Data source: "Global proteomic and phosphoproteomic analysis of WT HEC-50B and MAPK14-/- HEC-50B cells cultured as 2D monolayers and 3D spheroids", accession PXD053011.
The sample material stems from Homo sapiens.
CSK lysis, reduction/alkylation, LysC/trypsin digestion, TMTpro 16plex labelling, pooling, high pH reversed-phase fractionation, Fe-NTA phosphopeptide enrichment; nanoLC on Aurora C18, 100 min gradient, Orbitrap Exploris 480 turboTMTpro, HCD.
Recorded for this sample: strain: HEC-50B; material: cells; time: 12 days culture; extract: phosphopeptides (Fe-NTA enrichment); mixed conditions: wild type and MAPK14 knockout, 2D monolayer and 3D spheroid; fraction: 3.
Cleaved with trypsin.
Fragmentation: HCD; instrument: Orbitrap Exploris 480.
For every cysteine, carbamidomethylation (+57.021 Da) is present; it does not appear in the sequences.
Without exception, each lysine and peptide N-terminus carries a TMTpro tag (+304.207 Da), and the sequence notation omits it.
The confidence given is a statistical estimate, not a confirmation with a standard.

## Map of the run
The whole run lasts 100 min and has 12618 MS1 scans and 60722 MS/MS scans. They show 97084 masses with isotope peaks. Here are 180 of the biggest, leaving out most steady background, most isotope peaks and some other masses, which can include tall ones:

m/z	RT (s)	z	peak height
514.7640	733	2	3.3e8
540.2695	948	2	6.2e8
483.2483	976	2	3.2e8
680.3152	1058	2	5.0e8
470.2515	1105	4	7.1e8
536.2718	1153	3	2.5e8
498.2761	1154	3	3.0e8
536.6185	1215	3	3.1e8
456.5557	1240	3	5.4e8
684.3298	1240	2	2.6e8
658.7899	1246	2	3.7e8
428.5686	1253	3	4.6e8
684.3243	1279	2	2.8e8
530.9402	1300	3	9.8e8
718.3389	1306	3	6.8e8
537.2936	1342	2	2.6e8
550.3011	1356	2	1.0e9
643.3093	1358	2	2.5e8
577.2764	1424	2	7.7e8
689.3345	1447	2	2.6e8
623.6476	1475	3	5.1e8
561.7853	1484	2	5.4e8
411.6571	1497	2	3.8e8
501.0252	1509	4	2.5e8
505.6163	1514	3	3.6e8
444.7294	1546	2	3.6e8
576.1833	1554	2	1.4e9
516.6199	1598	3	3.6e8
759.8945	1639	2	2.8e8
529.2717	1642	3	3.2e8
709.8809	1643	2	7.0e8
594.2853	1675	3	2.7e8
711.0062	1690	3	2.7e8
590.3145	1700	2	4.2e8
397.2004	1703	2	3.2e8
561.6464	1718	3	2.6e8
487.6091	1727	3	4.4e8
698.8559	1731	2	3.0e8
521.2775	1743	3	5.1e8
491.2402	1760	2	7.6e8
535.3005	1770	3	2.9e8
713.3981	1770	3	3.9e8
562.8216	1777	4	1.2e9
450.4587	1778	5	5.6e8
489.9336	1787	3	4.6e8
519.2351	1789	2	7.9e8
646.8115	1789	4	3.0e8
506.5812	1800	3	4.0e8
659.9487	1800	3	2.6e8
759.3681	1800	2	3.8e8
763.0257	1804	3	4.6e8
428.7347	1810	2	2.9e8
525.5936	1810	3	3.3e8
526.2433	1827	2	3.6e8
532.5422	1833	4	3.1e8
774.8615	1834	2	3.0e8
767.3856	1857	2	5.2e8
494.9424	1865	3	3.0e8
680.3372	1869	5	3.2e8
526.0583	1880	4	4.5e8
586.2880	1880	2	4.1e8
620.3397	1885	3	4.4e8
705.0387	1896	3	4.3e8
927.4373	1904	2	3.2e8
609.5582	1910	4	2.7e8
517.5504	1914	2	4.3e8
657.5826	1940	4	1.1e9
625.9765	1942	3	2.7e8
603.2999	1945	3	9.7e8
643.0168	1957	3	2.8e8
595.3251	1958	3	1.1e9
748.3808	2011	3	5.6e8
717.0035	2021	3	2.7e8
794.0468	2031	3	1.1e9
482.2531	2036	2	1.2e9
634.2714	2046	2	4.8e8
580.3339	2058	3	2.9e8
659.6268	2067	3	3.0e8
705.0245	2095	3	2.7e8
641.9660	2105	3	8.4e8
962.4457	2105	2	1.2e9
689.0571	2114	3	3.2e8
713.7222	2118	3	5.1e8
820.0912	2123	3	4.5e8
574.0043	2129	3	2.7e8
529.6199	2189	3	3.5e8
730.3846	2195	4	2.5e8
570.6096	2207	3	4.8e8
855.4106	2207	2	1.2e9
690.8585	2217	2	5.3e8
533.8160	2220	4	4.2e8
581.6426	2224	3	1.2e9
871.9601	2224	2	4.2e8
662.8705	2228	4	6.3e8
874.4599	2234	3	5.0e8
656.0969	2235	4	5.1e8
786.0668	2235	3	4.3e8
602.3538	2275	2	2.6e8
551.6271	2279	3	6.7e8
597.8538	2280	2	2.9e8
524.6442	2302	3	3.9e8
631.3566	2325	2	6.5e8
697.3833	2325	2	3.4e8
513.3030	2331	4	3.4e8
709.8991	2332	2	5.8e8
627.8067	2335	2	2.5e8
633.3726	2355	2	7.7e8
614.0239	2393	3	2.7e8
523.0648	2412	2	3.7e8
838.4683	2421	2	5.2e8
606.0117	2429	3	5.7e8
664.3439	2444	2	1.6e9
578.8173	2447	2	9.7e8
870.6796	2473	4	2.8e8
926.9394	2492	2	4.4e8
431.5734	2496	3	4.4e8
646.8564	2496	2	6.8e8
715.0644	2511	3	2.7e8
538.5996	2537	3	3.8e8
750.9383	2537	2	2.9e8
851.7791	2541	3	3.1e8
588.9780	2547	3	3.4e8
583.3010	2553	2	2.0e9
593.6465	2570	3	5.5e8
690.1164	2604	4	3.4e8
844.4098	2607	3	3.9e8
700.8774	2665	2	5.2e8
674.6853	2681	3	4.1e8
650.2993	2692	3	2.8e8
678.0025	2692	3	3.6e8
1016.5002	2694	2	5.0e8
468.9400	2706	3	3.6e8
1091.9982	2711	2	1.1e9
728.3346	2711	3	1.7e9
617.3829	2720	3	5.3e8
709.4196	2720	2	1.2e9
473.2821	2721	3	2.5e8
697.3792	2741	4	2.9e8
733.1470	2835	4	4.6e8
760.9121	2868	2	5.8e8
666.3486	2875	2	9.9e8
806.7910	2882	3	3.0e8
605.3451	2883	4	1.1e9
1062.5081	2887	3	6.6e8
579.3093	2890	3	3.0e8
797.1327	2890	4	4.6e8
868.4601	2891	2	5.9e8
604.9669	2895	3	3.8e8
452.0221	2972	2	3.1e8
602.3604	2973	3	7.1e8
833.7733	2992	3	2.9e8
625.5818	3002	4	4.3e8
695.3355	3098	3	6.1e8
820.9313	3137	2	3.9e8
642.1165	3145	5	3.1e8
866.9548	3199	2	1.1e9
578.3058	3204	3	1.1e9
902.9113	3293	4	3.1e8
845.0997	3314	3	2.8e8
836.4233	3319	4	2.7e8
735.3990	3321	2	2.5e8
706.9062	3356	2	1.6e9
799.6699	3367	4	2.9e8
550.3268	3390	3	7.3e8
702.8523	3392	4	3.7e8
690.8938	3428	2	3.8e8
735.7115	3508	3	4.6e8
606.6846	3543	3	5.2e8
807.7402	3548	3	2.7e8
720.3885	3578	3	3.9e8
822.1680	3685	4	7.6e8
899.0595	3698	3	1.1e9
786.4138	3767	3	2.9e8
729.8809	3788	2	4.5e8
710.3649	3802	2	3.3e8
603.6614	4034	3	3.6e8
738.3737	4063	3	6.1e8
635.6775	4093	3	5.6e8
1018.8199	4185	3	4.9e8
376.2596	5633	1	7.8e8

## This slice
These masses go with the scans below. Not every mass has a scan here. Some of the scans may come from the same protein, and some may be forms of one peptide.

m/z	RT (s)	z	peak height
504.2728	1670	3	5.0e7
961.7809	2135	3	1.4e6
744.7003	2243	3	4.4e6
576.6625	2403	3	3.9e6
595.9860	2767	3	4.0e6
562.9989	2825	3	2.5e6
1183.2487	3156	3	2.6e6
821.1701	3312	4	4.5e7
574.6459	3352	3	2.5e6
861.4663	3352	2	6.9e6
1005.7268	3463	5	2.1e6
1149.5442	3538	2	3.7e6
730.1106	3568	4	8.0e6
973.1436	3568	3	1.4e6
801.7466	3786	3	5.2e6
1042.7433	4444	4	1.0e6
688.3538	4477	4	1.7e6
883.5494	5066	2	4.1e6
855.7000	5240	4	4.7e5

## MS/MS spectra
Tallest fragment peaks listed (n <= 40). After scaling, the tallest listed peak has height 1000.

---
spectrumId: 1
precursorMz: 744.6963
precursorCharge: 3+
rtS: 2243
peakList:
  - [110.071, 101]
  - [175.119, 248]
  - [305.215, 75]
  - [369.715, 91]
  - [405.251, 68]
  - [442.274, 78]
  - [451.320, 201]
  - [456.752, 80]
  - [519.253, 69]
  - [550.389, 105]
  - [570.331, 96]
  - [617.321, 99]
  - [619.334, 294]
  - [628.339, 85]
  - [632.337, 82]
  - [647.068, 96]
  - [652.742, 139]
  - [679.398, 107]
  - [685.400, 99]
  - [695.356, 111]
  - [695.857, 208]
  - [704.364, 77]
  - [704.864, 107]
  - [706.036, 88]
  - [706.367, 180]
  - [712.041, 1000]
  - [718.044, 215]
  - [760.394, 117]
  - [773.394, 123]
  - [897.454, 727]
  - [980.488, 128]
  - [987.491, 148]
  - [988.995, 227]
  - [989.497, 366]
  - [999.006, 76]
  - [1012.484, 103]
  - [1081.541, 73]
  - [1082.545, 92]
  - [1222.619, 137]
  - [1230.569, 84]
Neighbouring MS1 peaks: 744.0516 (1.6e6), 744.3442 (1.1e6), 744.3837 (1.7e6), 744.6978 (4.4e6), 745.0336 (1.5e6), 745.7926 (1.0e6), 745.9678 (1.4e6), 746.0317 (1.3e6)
Peak annotations: y_1 +R (175.119), y_4 +TNE (519.253), y_5 +I (632.337), y_6 +Q (760.394), y_7 +H (897.454), y_8 +D (1012.484), y_10 +PL (1222.619), b_7-H3PO4^2+ (456.752), b_10-H3PO4^2+ (619.334), prec-H3PO4^3+ (712.041), immonium H (110.071), tag ion (305.215)
Proposed peptides:
1) GS[+79.9663]RGPGNPLDHQITNER	90%

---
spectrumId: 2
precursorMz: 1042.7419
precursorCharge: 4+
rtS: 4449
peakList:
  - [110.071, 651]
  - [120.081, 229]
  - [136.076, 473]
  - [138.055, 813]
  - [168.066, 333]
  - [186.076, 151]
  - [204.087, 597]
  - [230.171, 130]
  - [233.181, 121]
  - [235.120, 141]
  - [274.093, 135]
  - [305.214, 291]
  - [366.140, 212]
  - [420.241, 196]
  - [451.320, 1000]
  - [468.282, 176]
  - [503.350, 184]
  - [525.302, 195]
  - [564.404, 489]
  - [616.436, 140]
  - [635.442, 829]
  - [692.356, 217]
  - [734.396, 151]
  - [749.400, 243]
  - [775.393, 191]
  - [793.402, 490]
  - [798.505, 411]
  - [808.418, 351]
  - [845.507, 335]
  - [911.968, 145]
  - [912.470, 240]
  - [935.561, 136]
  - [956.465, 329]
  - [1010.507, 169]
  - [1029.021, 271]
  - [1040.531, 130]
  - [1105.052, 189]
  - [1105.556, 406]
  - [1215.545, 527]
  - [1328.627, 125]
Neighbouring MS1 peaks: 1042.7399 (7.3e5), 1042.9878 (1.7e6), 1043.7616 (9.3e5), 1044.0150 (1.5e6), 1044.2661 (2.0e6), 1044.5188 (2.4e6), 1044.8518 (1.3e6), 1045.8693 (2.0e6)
Peak annotations: y_1 +K (451.320), y_2 +L (564.404), y_3 +A (635.442), y_4 +Y (798.505), y_5 +H (935.561), y_5^2+ (468.282), y_6^2+ +N (525.302), y_12^2+ (911.968), y_14^2+ +PH (1029.021), b_1 +D (420.241), b_4 +QGS (692.356), b_5 +T (793.402), b_6 +Y (956.465), b_9 +SGD (1215.545), b_10 +L (1328.627), b_5-H2O (775.393), int. PH (235.120), immonium H (110.071), immonium Y (136.076), tag ion (305.214), y_12^2+ M+1 (912.470)
Proposed peptides:
1) DQGSTYSGDLESEAVST[+79.9663]PHSWEEELNHYALK	40%
2) DQGSTYSGDLES[+79.9663]EAVSTPHSWEEELNHYALK	25%
3) DQGSTYSGDLESEAVS[+79.9663]TPHSWEEELNHYALK	25%
Localization is not certain.

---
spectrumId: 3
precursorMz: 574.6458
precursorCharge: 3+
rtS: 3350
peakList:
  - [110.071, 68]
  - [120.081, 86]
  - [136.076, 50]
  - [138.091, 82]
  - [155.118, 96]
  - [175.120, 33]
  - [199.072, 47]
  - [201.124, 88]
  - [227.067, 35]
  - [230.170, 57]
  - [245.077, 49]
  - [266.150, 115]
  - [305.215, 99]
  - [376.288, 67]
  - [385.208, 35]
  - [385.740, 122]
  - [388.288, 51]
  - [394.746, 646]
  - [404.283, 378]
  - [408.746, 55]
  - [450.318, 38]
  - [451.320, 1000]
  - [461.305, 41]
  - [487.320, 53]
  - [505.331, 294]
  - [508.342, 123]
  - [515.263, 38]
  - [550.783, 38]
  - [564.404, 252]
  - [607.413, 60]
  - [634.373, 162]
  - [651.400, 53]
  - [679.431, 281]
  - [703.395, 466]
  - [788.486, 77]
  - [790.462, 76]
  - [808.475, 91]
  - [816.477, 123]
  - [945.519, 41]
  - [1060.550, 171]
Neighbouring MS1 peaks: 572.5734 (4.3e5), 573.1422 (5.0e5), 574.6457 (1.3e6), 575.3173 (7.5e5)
Peak annotations: y_1 +K (451.320), y_2 +I (564.404), y_3 +D (679.431), y_4 +E (808.475), b_1 +V (404.283), b_2 +T (505.331), b_3 +E (634.373), y_4-H2O (790.462), b_2-H2O (487.320), b_4-H3PO4 (703.395), b_5-H3PO4 (816.477), b_6-H3PO4 (945.519), b_7-H3PO4 (1060.550), a_1 (376.288), int. ED-H2O (227.067), int. ED (245.077), tag ion (305.215)
Proposed peptides:
1) VTES[+79.9663]IEDIK	99%

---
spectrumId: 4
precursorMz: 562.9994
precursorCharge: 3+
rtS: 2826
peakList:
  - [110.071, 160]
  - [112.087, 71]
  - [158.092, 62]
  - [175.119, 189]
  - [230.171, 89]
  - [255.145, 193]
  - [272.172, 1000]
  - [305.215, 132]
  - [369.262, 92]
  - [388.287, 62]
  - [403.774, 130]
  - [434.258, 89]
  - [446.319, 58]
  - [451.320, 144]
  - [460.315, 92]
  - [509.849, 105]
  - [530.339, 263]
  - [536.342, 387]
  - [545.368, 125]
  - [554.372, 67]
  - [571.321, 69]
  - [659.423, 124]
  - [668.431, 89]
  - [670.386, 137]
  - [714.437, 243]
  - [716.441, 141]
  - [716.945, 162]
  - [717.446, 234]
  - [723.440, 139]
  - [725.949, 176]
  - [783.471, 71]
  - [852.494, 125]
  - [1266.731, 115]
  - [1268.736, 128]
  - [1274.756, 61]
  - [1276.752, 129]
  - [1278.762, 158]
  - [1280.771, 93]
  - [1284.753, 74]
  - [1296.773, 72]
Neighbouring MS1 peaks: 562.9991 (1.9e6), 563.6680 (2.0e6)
Peak annotations: y_1 +R (175.119), y_2 +P (272.172), y_5 +AVE (571.321), y_6 +V (670.386), y_7 +I (783.471), b_1^2+ +K (369.262), y_1-NH3 (158.092), y_2-NH3 (255.145), y_8-H3PO4 (852.494), b_2-H3PO4^2+ (403.774), b_3-H3PO4^2+ (460.315), b_4-H3PO4^2+ (509.849), b_5-H3PO4^2+ (545.368), b_7-H3PO4^2+ (659.423), prec-H3PO4^3+ (530.339), immonium R-NH3 (112.087), tag ion (305.215)
Proposed peptides:
1) KS[+79.9663]IVAVEPR	99%

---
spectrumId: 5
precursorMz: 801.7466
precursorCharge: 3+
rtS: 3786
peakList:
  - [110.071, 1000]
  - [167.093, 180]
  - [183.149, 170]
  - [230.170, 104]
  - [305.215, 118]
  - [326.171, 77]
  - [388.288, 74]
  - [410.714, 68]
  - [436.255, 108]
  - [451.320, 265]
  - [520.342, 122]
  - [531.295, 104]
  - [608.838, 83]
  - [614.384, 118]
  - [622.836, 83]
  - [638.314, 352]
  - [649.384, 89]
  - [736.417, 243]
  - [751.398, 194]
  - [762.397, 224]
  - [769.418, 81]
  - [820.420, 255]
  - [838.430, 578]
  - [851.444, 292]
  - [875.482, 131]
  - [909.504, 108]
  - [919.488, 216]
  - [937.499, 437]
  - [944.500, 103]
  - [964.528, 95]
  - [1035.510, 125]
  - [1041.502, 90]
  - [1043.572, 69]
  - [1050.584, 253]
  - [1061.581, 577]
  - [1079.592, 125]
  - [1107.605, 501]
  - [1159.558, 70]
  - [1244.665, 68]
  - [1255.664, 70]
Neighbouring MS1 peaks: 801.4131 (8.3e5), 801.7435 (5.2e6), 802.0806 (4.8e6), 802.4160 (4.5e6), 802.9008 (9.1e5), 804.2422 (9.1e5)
Peak annotations: y_1 +K (451.320), y_7 (1159.558), b_1 +M (436.255), b_3 +SD (638.314), b_4 +L (751.398), b_5 +S (838.430), b_6 +V (937.499), b_7 +I (1050.584), b_8 +G (1107.605), b_9 +H (1244.665), b_9^2+ (622.836), y_2-H3PO4 (520.342), y_3-H3PO4 (649.384), y_4-H3PO4 (736.417), y_5-H3PO4 (851.444), y_6-H3PO4 (964.528), y_7-H3PO4 (1061.581), y_7-H3PO4^2+ (531.295), y_9-H3PO4 (1255.664), b_5-H2O (820.420), b_6-H2O (919.488), a_6 (909.504), int. PID (326.171), immonium H (110.071), tag ion (305.215)
Proposed peptides:
1) MSDLSVIGHPIDSES[+79.9663]K	95%

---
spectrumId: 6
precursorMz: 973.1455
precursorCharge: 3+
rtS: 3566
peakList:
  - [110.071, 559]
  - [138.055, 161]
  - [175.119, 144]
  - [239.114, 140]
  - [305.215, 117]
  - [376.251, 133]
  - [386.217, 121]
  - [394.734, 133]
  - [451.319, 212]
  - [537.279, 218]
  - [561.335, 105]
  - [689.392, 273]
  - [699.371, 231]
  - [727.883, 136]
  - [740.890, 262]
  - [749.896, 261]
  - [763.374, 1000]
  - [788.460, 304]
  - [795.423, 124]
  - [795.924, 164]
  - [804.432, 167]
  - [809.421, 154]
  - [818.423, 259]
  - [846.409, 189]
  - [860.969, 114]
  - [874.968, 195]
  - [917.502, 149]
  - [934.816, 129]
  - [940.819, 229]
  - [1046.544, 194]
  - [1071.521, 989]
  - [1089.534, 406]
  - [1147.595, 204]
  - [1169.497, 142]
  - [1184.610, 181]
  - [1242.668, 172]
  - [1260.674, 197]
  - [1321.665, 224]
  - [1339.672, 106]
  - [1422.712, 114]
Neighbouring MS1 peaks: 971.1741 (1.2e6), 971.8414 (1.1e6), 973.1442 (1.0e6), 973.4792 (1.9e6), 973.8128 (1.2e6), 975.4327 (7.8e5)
Peak annotations: y_1 +R (175.119), y_4 +TNF (537.279), y_6 +PE (763.374), y_9 +PQT[+79.9663] (1169.497), b_1 +A (376.251), b_3 +AN (561.335), b_4 +Q (689.392), b_5 +V (788.460), b_6 +E (917.502), b_7 +E (1046.544), b_8 +T (1147.595), b_9 +L (1260.674), b_10^2+ +H (699.371), b_11^2+ +T (749.896), b_12^2+ +H (818.423), b_13^2+ +L (874.968), y_7-H3PO4 (846.409), y_9-H3PO4 (1071.521), y_10-H3PO4 (1184.610), y_11-H3PO4 (1321.665), y_12-H3PO4 (1422.712), b_9-H2O (1242.668), b_11-H2O^2+ (740.890), b_12-H2O^2+ (809.421), int. HT (239.114), immonium H (110.071), tag ion (305.215)
Proposed peptides:
1) AANQVEETLHTHLPQT[+79.9663]PETNFR	99%

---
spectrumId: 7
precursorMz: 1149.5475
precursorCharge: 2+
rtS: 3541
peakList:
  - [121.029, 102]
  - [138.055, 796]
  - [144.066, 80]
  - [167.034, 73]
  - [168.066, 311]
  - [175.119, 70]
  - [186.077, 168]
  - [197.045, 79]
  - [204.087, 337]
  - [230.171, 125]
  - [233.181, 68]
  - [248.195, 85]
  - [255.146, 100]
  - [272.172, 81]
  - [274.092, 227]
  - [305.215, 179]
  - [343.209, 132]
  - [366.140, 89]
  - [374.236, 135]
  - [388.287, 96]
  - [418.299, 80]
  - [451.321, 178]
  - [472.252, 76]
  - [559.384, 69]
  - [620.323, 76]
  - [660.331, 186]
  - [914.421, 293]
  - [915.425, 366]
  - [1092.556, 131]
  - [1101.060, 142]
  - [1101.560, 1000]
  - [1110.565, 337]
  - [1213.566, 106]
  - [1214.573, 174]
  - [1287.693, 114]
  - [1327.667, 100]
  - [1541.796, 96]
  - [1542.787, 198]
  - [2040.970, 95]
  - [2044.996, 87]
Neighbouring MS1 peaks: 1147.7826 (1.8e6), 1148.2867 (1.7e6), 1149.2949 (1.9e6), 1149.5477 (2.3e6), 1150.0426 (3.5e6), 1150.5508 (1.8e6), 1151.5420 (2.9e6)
Peak annotations: y_1 +R (175.119), y_2 +P (272.172), y_3 +A (343.209), y_4 +E (472.252), y_8 (914.421), y_11 +GLE (1213.566), y_2-NH3 (255.146), b_5-H3PO4 (660.331), tag ion (305.215)
Proposed peptides:
1) S[+79.9663]GGGDLTLGLEPSEEEAPR	90%

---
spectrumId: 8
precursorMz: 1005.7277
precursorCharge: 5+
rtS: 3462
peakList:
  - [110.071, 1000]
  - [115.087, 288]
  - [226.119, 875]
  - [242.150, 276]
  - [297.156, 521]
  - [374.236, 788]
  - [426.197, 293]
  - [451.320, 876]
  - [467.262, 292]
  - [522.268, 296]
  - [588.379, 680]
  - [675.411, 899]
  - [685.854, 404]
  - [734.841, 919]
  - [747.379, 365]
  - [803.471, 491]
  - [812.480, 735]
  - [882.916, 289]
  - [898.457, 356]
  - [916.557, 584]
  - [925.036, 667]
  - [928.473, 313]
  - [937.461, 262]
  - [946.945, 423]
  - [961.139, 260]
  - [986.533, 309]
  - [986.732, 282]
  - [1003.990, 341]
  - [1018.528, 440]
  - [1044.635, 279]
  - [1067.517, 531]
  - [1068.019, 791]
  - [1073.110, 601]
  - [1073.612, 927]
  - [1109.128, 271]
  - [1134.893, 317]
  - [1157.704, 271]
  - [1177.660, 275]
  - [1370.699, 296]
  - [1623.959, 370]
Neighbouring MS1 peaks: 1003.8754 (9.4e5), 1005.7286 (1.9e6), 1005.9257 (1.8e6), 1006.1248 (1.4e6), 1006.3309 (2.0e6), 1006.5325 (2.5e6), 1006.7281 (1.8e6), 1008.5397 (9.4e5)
Peak annotations: y_1 +K (451.320), y_2 +H (588.379), y_3 +S (675.411), y_4 +Q (803.471), y_5 +L (916.557), y_7 +LQ (1157.704), y_11 (1623.959), y_11^2+ (812.480), y_13^2+ +PQ (925.036), y_16^2+ +PAQ (1073.110), b_10^2+ (734.841), b_13^2+ +PQA (882.916), b_14^2+ +Q (946.945), b_16^2+ +LQ (1067.517), b_10-H3PO4 (1370.699), b_10-H3PO4^2+ (685.854), b_16-H3PO4^2+ (1018.528), int. QP (226.119), int. QL (242.150), int. PQA (297.156), int. QPEA (426.197), int. QLQP (467.262), int. PAQPQ (522.268), immonium H (110.071), b_16^2+ M+1 (1068.019), y_16^2+ M+1 (1073.612)
Proposed peptides:
1) S[+79.9663]PVRGQDSEQPQAQLQPEAQLHAPAQPQPQLQLQLQSHK	80%
2) SPVRGQDS[+79.9663]EQPQAQLQPEAQLHAPAQPQPQLQLQLQSHK	5%
Localization is not certain.

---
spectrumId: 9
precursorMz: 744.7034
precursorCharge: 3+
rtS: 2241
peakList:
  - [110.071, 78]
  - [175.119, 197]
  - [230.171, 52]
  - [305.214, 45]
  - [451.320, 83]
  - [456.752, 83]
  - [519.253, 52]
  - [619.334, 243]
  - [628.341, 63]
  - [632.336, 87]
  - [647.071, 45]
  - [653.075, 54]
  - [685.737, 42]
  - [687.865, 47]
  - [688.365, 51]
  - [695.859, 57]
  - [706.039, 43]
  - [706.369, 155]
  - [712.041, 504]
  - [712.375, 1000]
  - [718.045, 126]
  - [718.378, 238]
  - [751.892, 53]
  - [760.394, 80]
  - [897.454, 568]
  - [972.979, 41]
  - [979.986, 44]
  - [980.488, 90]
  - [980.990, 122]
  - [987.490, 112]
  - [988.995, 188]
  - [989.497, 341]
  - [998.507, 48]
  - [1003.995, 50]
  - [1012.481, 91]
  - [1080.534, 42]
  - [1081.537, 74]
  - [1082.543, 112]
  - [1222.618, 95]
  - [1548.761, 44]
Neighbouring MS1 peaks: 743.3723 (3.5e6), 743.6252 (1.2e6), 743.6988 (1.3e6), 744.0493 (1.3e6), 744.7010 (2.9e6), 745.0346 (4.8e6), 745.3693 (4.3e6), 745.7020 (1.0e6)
Same precursor as scan 1 and at about the same time. Recurring here: scan 1's y_1, y_4, y_5, y_6, y_7, y_8 and y_10.
Peak annotations: y_1 +R (175.119), y_4 +TNE (519.253), y_5 +I (632.336), y_6 +Q (760.394), y_7 +H (897.454), y_8 +D (1012.481), y_10 +PL (1222.618), b_7-H3PO4^2+ (456.752), b_10-H3PO4^2+ (619.334), b_11-H3PO4^2+ (687.865), b_12-H3PO4^2+ (751.892), prec-H3PO4^3+ (712.041), immonium H (110.071), tag ion (305.214), b_11-H3PO4^2+ M+1 (688.365), prec-H3PO4^3+ M+1 (712.375)
Proposed peptides:
1) GS[+79.9663]RGPGNPLDHQITNER	90%

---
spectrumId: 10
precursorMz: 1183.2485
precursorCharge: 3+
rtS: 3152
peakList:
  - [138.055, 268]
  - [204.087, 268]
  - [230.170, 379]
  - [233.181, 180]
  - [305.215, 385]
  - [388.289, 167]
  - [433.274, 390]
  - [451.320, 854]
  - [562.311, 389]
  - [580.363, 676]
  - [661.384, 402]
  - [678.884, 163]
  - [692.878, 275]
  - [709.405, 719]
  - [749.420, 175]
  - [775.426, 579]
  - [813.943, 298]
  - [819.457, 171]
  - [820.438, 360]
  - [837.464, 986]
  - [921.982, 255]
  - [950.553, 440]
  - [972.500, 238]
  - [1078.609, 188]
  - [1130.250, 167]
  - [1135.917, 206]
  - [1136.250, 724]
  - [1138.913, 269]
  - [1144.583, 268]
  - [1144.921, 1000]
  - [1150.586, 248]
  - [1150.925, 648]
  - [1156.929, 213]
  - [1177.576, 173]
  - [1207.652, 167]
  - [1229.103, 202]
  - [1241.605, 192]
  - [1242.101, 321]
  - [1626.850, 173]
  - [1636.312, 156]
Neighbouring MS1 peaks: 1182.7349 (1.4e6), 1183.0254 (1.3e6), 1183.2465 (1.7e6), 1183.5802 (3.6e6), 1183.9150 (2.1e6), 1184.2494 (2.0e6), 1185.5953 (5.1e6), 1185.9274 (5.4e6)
Peak annotations: y_1 +K (451.320), y_2 +E (580.363), y_3 +E (709.405), y_4 +Q (837.464), y_5 +I (950.553), y_6 +Q (1078.609), y_7 +E (1207.652), b_1 +Q (433.274), b_2 +E (562.311), b_3 +V (661.384), b_4 +N (775.426), b_9^2+ (692.878), b_10^2+ +I (749.420), b_11^2+ +E (813.943), b_13^2+ +SE (921.982), b_14^2+ +T (972.500), y_4-H2O (819.457), y_4-NH3 (820.438), prec-H3PO4^3+ (1150.586), prec-NH3^3+ (1177.576), tag ion (305.215), prec-H3PO4^3+ M+1 (1150.925)
Proposed peptides:
1) QEVNPVRQEIESETTS[+79.9663]EEQIQEEK	65%
2) QEVNPVRQEIESETT[+79.9663]SEEQIQEEK	25%
3) QEVNPVRQEIESET[+79.9663]TSEEQIQEEK	5%
Localization is not certain.

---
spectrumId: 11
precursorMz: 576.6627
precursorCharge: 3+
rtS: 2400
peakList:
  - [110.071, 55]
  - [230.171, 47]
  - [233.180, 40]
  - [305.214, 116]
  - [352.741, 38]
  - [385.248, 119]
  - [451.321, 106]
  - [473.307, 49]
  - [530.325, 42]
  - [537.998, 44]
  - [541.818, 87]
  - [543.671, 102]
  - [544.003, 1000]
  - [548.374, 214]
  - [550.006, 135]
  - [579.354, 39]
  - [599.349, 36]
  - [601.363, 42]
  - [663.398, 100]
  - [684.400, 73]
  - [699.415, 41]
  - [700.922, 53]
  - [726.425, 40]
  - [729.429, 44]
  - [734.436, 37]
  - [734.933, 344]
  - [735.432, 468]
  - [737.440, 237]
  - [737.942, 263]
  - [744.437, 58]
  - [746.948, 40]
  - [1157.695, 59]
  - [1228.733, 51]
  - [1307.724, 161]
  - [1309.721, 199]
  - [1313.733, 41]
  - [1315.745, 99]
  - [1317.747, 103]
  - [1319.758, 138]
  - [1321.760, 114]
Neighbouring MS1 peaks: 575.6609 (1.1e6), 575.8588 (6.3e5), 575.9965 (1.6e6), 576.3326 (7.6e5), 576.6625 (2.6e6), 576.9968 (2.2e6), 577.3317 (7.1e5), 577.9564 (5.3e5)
Peak annotations: y_1 +K (451.321), y_2 +P (548.374), y_3^2+ +R (352.741), b_2 +PA (473.307), b_3 +G (530.325), b_4 +A (601.363), y_8-H3PO4 (1157.695), y_8-H3PO4^2+ (579.354), y_9-H3PO4 (1228.733), b_5-H3PO4 (684.400), b_8-H3PO4^2+ (541.818), prec-H3PO4^3+ (544.003), tag ion (305.214)
Proposed peptides:
1) PAGAT[+79.9663]LERPK	99%

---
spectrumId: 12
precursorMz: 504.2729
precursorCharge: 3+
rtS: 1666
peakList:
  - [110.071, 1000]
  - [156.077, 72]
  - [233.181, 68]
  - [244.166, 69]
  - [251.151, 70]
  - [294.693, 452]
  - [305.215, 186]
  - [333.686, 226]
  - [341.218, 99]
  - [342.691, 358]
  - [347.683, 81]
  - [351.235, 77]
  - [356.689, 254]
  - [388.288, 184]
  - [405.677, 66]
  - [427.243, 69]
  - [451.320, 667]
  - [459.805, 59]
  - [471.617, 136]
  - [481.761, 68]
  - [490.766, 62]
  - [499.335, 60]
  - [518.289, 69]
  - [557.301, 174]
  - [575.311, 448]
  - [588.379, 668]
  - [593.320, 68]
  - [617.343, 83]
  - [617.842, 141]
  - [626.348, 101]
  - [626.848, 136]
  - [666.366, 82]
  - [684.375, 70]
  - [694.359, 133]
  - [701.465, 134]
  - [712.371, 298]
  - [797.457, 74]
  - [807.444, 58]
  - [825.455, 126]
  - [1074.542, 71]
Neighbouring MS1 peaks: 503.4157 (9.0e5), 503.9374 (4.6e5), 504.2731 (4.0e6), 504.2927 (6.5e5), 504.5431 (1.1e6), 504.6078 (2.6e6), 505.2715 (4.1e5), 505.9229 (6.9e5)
Peak annotations: y_1 +K (451.320), y_2 +H (588.379), y_2^2+ (294.693), y_3 +L (701.465), y_3^2+ (351.235), b_5^2+ (405.677), b_3-H3PO4 (518.289), b_4-H3PO4 (575.311), b_5-H3PO4 (712.371), b_5-H3PO4^2+ (356.689), b_6-H3PO4 (825.455), b_7-H3PO4^2+ (481.761), prec-H3PO4^3+ (471.617), int. HL (251.151), immonium H (110.071), tag ion (305.215)
Proposed peptides:
1) GSS[+79.9663]GHLHK	60%
2) GS[+79.9663]SGHLHK	35%
Localization is not certain.

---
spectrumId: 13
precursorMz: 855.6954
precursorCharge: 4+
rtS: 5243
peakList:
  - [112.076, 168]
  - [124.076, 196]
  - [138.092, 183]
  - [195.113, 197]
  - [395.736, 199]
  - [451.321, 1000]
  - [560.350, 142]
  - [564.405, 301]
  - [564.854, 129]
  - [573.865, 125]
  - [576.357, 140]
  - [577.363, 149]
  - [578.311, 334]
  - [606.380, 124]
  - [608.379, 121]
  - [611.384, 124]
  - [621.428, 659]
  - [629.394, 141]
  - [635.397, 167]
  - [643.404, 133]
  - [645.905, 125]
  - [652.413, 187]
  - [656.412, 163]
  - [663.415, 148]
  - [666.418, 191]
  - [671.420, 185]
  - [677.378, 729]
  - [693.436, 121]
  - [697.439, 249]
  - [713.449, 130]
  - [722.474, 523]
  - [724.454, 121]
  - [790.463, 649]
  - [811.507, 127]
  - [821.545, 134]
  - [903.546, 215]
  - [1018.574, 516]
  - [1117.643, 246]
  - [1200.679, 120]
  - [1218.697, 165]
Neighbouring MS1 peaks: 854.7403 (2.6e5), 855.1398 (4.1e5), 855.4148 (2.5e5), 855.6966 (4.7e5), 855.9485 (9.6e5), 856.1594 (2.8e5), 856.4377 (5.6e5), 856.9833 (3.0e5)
Peak annotations: y_1 +K (451.321), y_2 +L (564.405), y_3 +G (621.428), y_4 +T (722.474), y_5 +V (821.545), b_3 +ASD (578.311), b_4 +V (677.378), b_5 +L (790.463), b_6 +L (903.546), b_7 +D (1018.574), b_8 +V (1117.643), b_9 +T (1218.697), b_9-H2O (1200.679)
Proposed peptides:
1) ASDVLLDVTQS[+79.9663]PGDGSGLMLEEVTGLK	80%
2) ASDVLLDVTQSPGDGS[+79.9663]GLMLEEVTGLK	10%
Localization is not certain.

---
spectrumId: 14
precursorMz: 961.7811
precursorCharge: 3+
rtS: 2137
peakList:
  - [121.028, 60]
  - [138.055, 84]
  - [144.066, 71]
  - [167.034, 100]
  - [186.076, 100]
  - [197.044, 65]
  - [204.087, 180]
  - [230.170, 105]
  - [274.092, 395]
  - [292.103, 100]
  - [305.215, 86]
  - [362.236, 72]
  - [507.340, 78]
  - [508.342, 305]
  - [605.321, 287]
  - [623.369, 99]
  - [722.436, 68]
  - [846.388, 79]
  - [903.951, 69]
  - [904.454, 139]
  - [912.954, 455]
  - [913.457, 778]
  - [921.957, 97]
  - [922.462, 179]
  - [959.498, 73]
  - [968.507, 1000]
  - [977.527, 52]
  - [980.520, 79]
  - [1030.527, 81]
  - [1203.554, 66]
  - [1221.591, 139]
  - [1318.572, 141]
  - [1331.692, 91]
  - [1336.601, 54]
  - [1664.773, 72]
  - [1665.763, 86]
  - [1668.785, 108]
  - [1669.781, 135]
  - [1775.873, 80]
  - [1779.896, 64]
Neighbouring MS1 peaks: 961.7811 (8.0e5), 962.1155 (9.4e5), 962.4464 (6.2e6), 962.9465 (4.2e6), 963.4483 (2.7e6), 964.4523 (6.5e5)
Peak annotations: none made
Proposed peptides: no reliable match

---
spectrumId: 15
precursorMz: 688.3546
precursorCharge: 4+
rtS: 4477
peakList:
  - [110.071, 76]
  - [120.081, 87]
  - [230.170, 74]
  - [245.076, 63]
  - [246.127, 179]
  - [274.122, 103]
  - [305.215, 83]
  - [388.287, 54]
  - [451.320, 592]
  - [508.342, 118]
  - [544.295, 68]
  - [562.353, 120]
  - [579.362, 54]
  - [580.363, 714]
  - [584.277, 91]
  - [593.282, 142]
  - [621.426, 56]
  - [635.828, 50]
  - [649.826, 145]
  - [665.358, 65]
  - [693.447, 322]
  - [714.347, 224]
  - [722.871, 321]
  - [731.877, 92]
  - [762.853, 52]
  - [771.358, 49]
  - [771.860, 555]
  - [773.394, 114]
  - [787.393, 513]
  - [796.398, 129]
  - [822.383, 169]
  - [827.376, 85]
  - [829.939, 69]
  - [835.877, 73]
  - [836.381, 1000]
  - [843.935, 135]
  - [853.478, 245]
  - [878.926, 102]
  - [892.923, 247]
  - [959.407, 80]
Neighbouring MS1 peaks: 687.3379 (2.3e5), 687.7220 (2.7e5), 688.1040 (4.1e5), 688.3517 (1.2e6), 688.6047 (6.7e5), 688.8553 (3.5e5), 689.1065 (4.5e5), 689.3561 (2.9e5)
Peak annotations: y_1 +K (451.320), y_2 +E (580.363), y_3 +L (693.447), y_4 +C (853.478), b_7^2+ (593.282), b_8^2+ +L (649.826), b_9^2+ +E (714.347), b_10^2+ +D (771.860), b_11^2+ +E (836.381), b_12^2+ +I (892.923), y_2-H2O (562.353), b_7-H3PO4^2+ (544.295), b_7-H2O^2+ (584.277), b_9-H3PO4^2+ (665.358), b_10-H3PO4^2+ (722.871), b_10-H2O^2+ (762.853), b_11-H3PO4^2+ (787.393), b_11-H2O^2+ (827.376), b_12-H3PO4^2+ (843.935), int. ED (245.076), int. LC-CO (246.127), int. LC (274.122), tag ion (305.215)
Proposed peptides:
1) LNRSNS[+79.9663]ELEDEILCLEK	60%
2) LNRS[+79.9663]NSELEDEILCLEK	40%
Localization is not certain.

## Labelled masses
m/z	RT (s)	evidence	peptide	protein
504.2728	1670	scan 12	GSS[+79.9663]GHLHK (site uncertain)	STK39
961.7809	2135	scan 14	no label	-
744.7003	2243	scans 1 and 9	GS[+79.9663]RGPGNPLDHQITNER	MIA2
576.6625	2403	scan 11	PAGAT[+79.9663]LERPK	ERBB2
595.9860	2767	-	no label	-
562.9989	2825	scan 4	KS[+79.9663]IVAVEPR	ZMYM4
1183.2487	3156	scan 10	QEVNPVRQEIESETTS[+79.9663]EEQIQEEK (site uncertain)	VCAN
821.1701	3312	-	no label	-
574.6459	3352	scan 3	VTES[+79.9663]IEDIK	ZMYM4
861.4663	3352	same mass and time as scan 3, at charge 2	VTES[+79.9663]IEDIK	ZMYM4
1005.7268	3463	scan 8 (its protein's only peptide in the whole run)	S[+79.9663]PVRGQDSEQPQAQLQPEAQLHAPAQPQPQLQLQLQSHK (site uncertain)	BAZ2A (rests on one peptide)
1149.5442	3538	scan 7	S[+79.9663]GGGDLTLGLEPSEEEAPR	ERBB2
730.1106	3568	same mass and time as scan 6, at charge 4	AANQVEETLHTHLPQT[+79.9663]PETNFR	ZMYM4
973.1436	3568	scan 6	AANQVEETLHTHLPQT[+79.9663]PETNFR	ZMYM4
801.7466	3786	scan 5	MSDLSVIGHPIDSES[+79.9663]K	VCAN
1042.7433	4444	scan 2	DQGSTYSGDLESEAVST[+79.9663]PHSWEEELNHYALK (site uncertain)	ZMYM4
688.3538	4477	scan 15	LNRSNS[+79.9663]ELEDEILCLEK (site uncertain)	MIA2 (or a close relative)
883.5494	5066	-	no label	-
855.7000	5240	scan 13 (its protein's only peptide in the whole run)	ASDVLLDVTQS[+79.9663]PGDGSGLMLEEVTGLK (site uncertain)	AFG2A (rests on one peptide)

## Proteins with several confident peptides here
- Scans 1, 9 and 15: 2 peptides of Melanoma inhibitory activity protein 2 (MIA2, Q96PC5). These scans cover residues 742-758 and 1166-1182 of its 1412 residues. 1 of the peptides could also come from a close relative.
- Scans 2, 3, 4 and 6: 4 peptides of Zinc finger MYM-type protein 4 (ZMYM4, Q5VZL5). These scans cover residues 202-223, 1027-1035, 1085-1115 and 1180-1188 of its 1548 residues.
- Scans 5 and 10: 2 peptides of Versican core protein (VCAN, P13611). These scans cover residues 1337-1352 and 2101-2124 of its 3396 residues.
- Scans 7 and 11: 2 peptides of Receptor tyrosine-protein kinase erbB-2 (ERBB2, P04626). These scans cover residues 1054-1072 and 1162-1171 of its 1255 residues.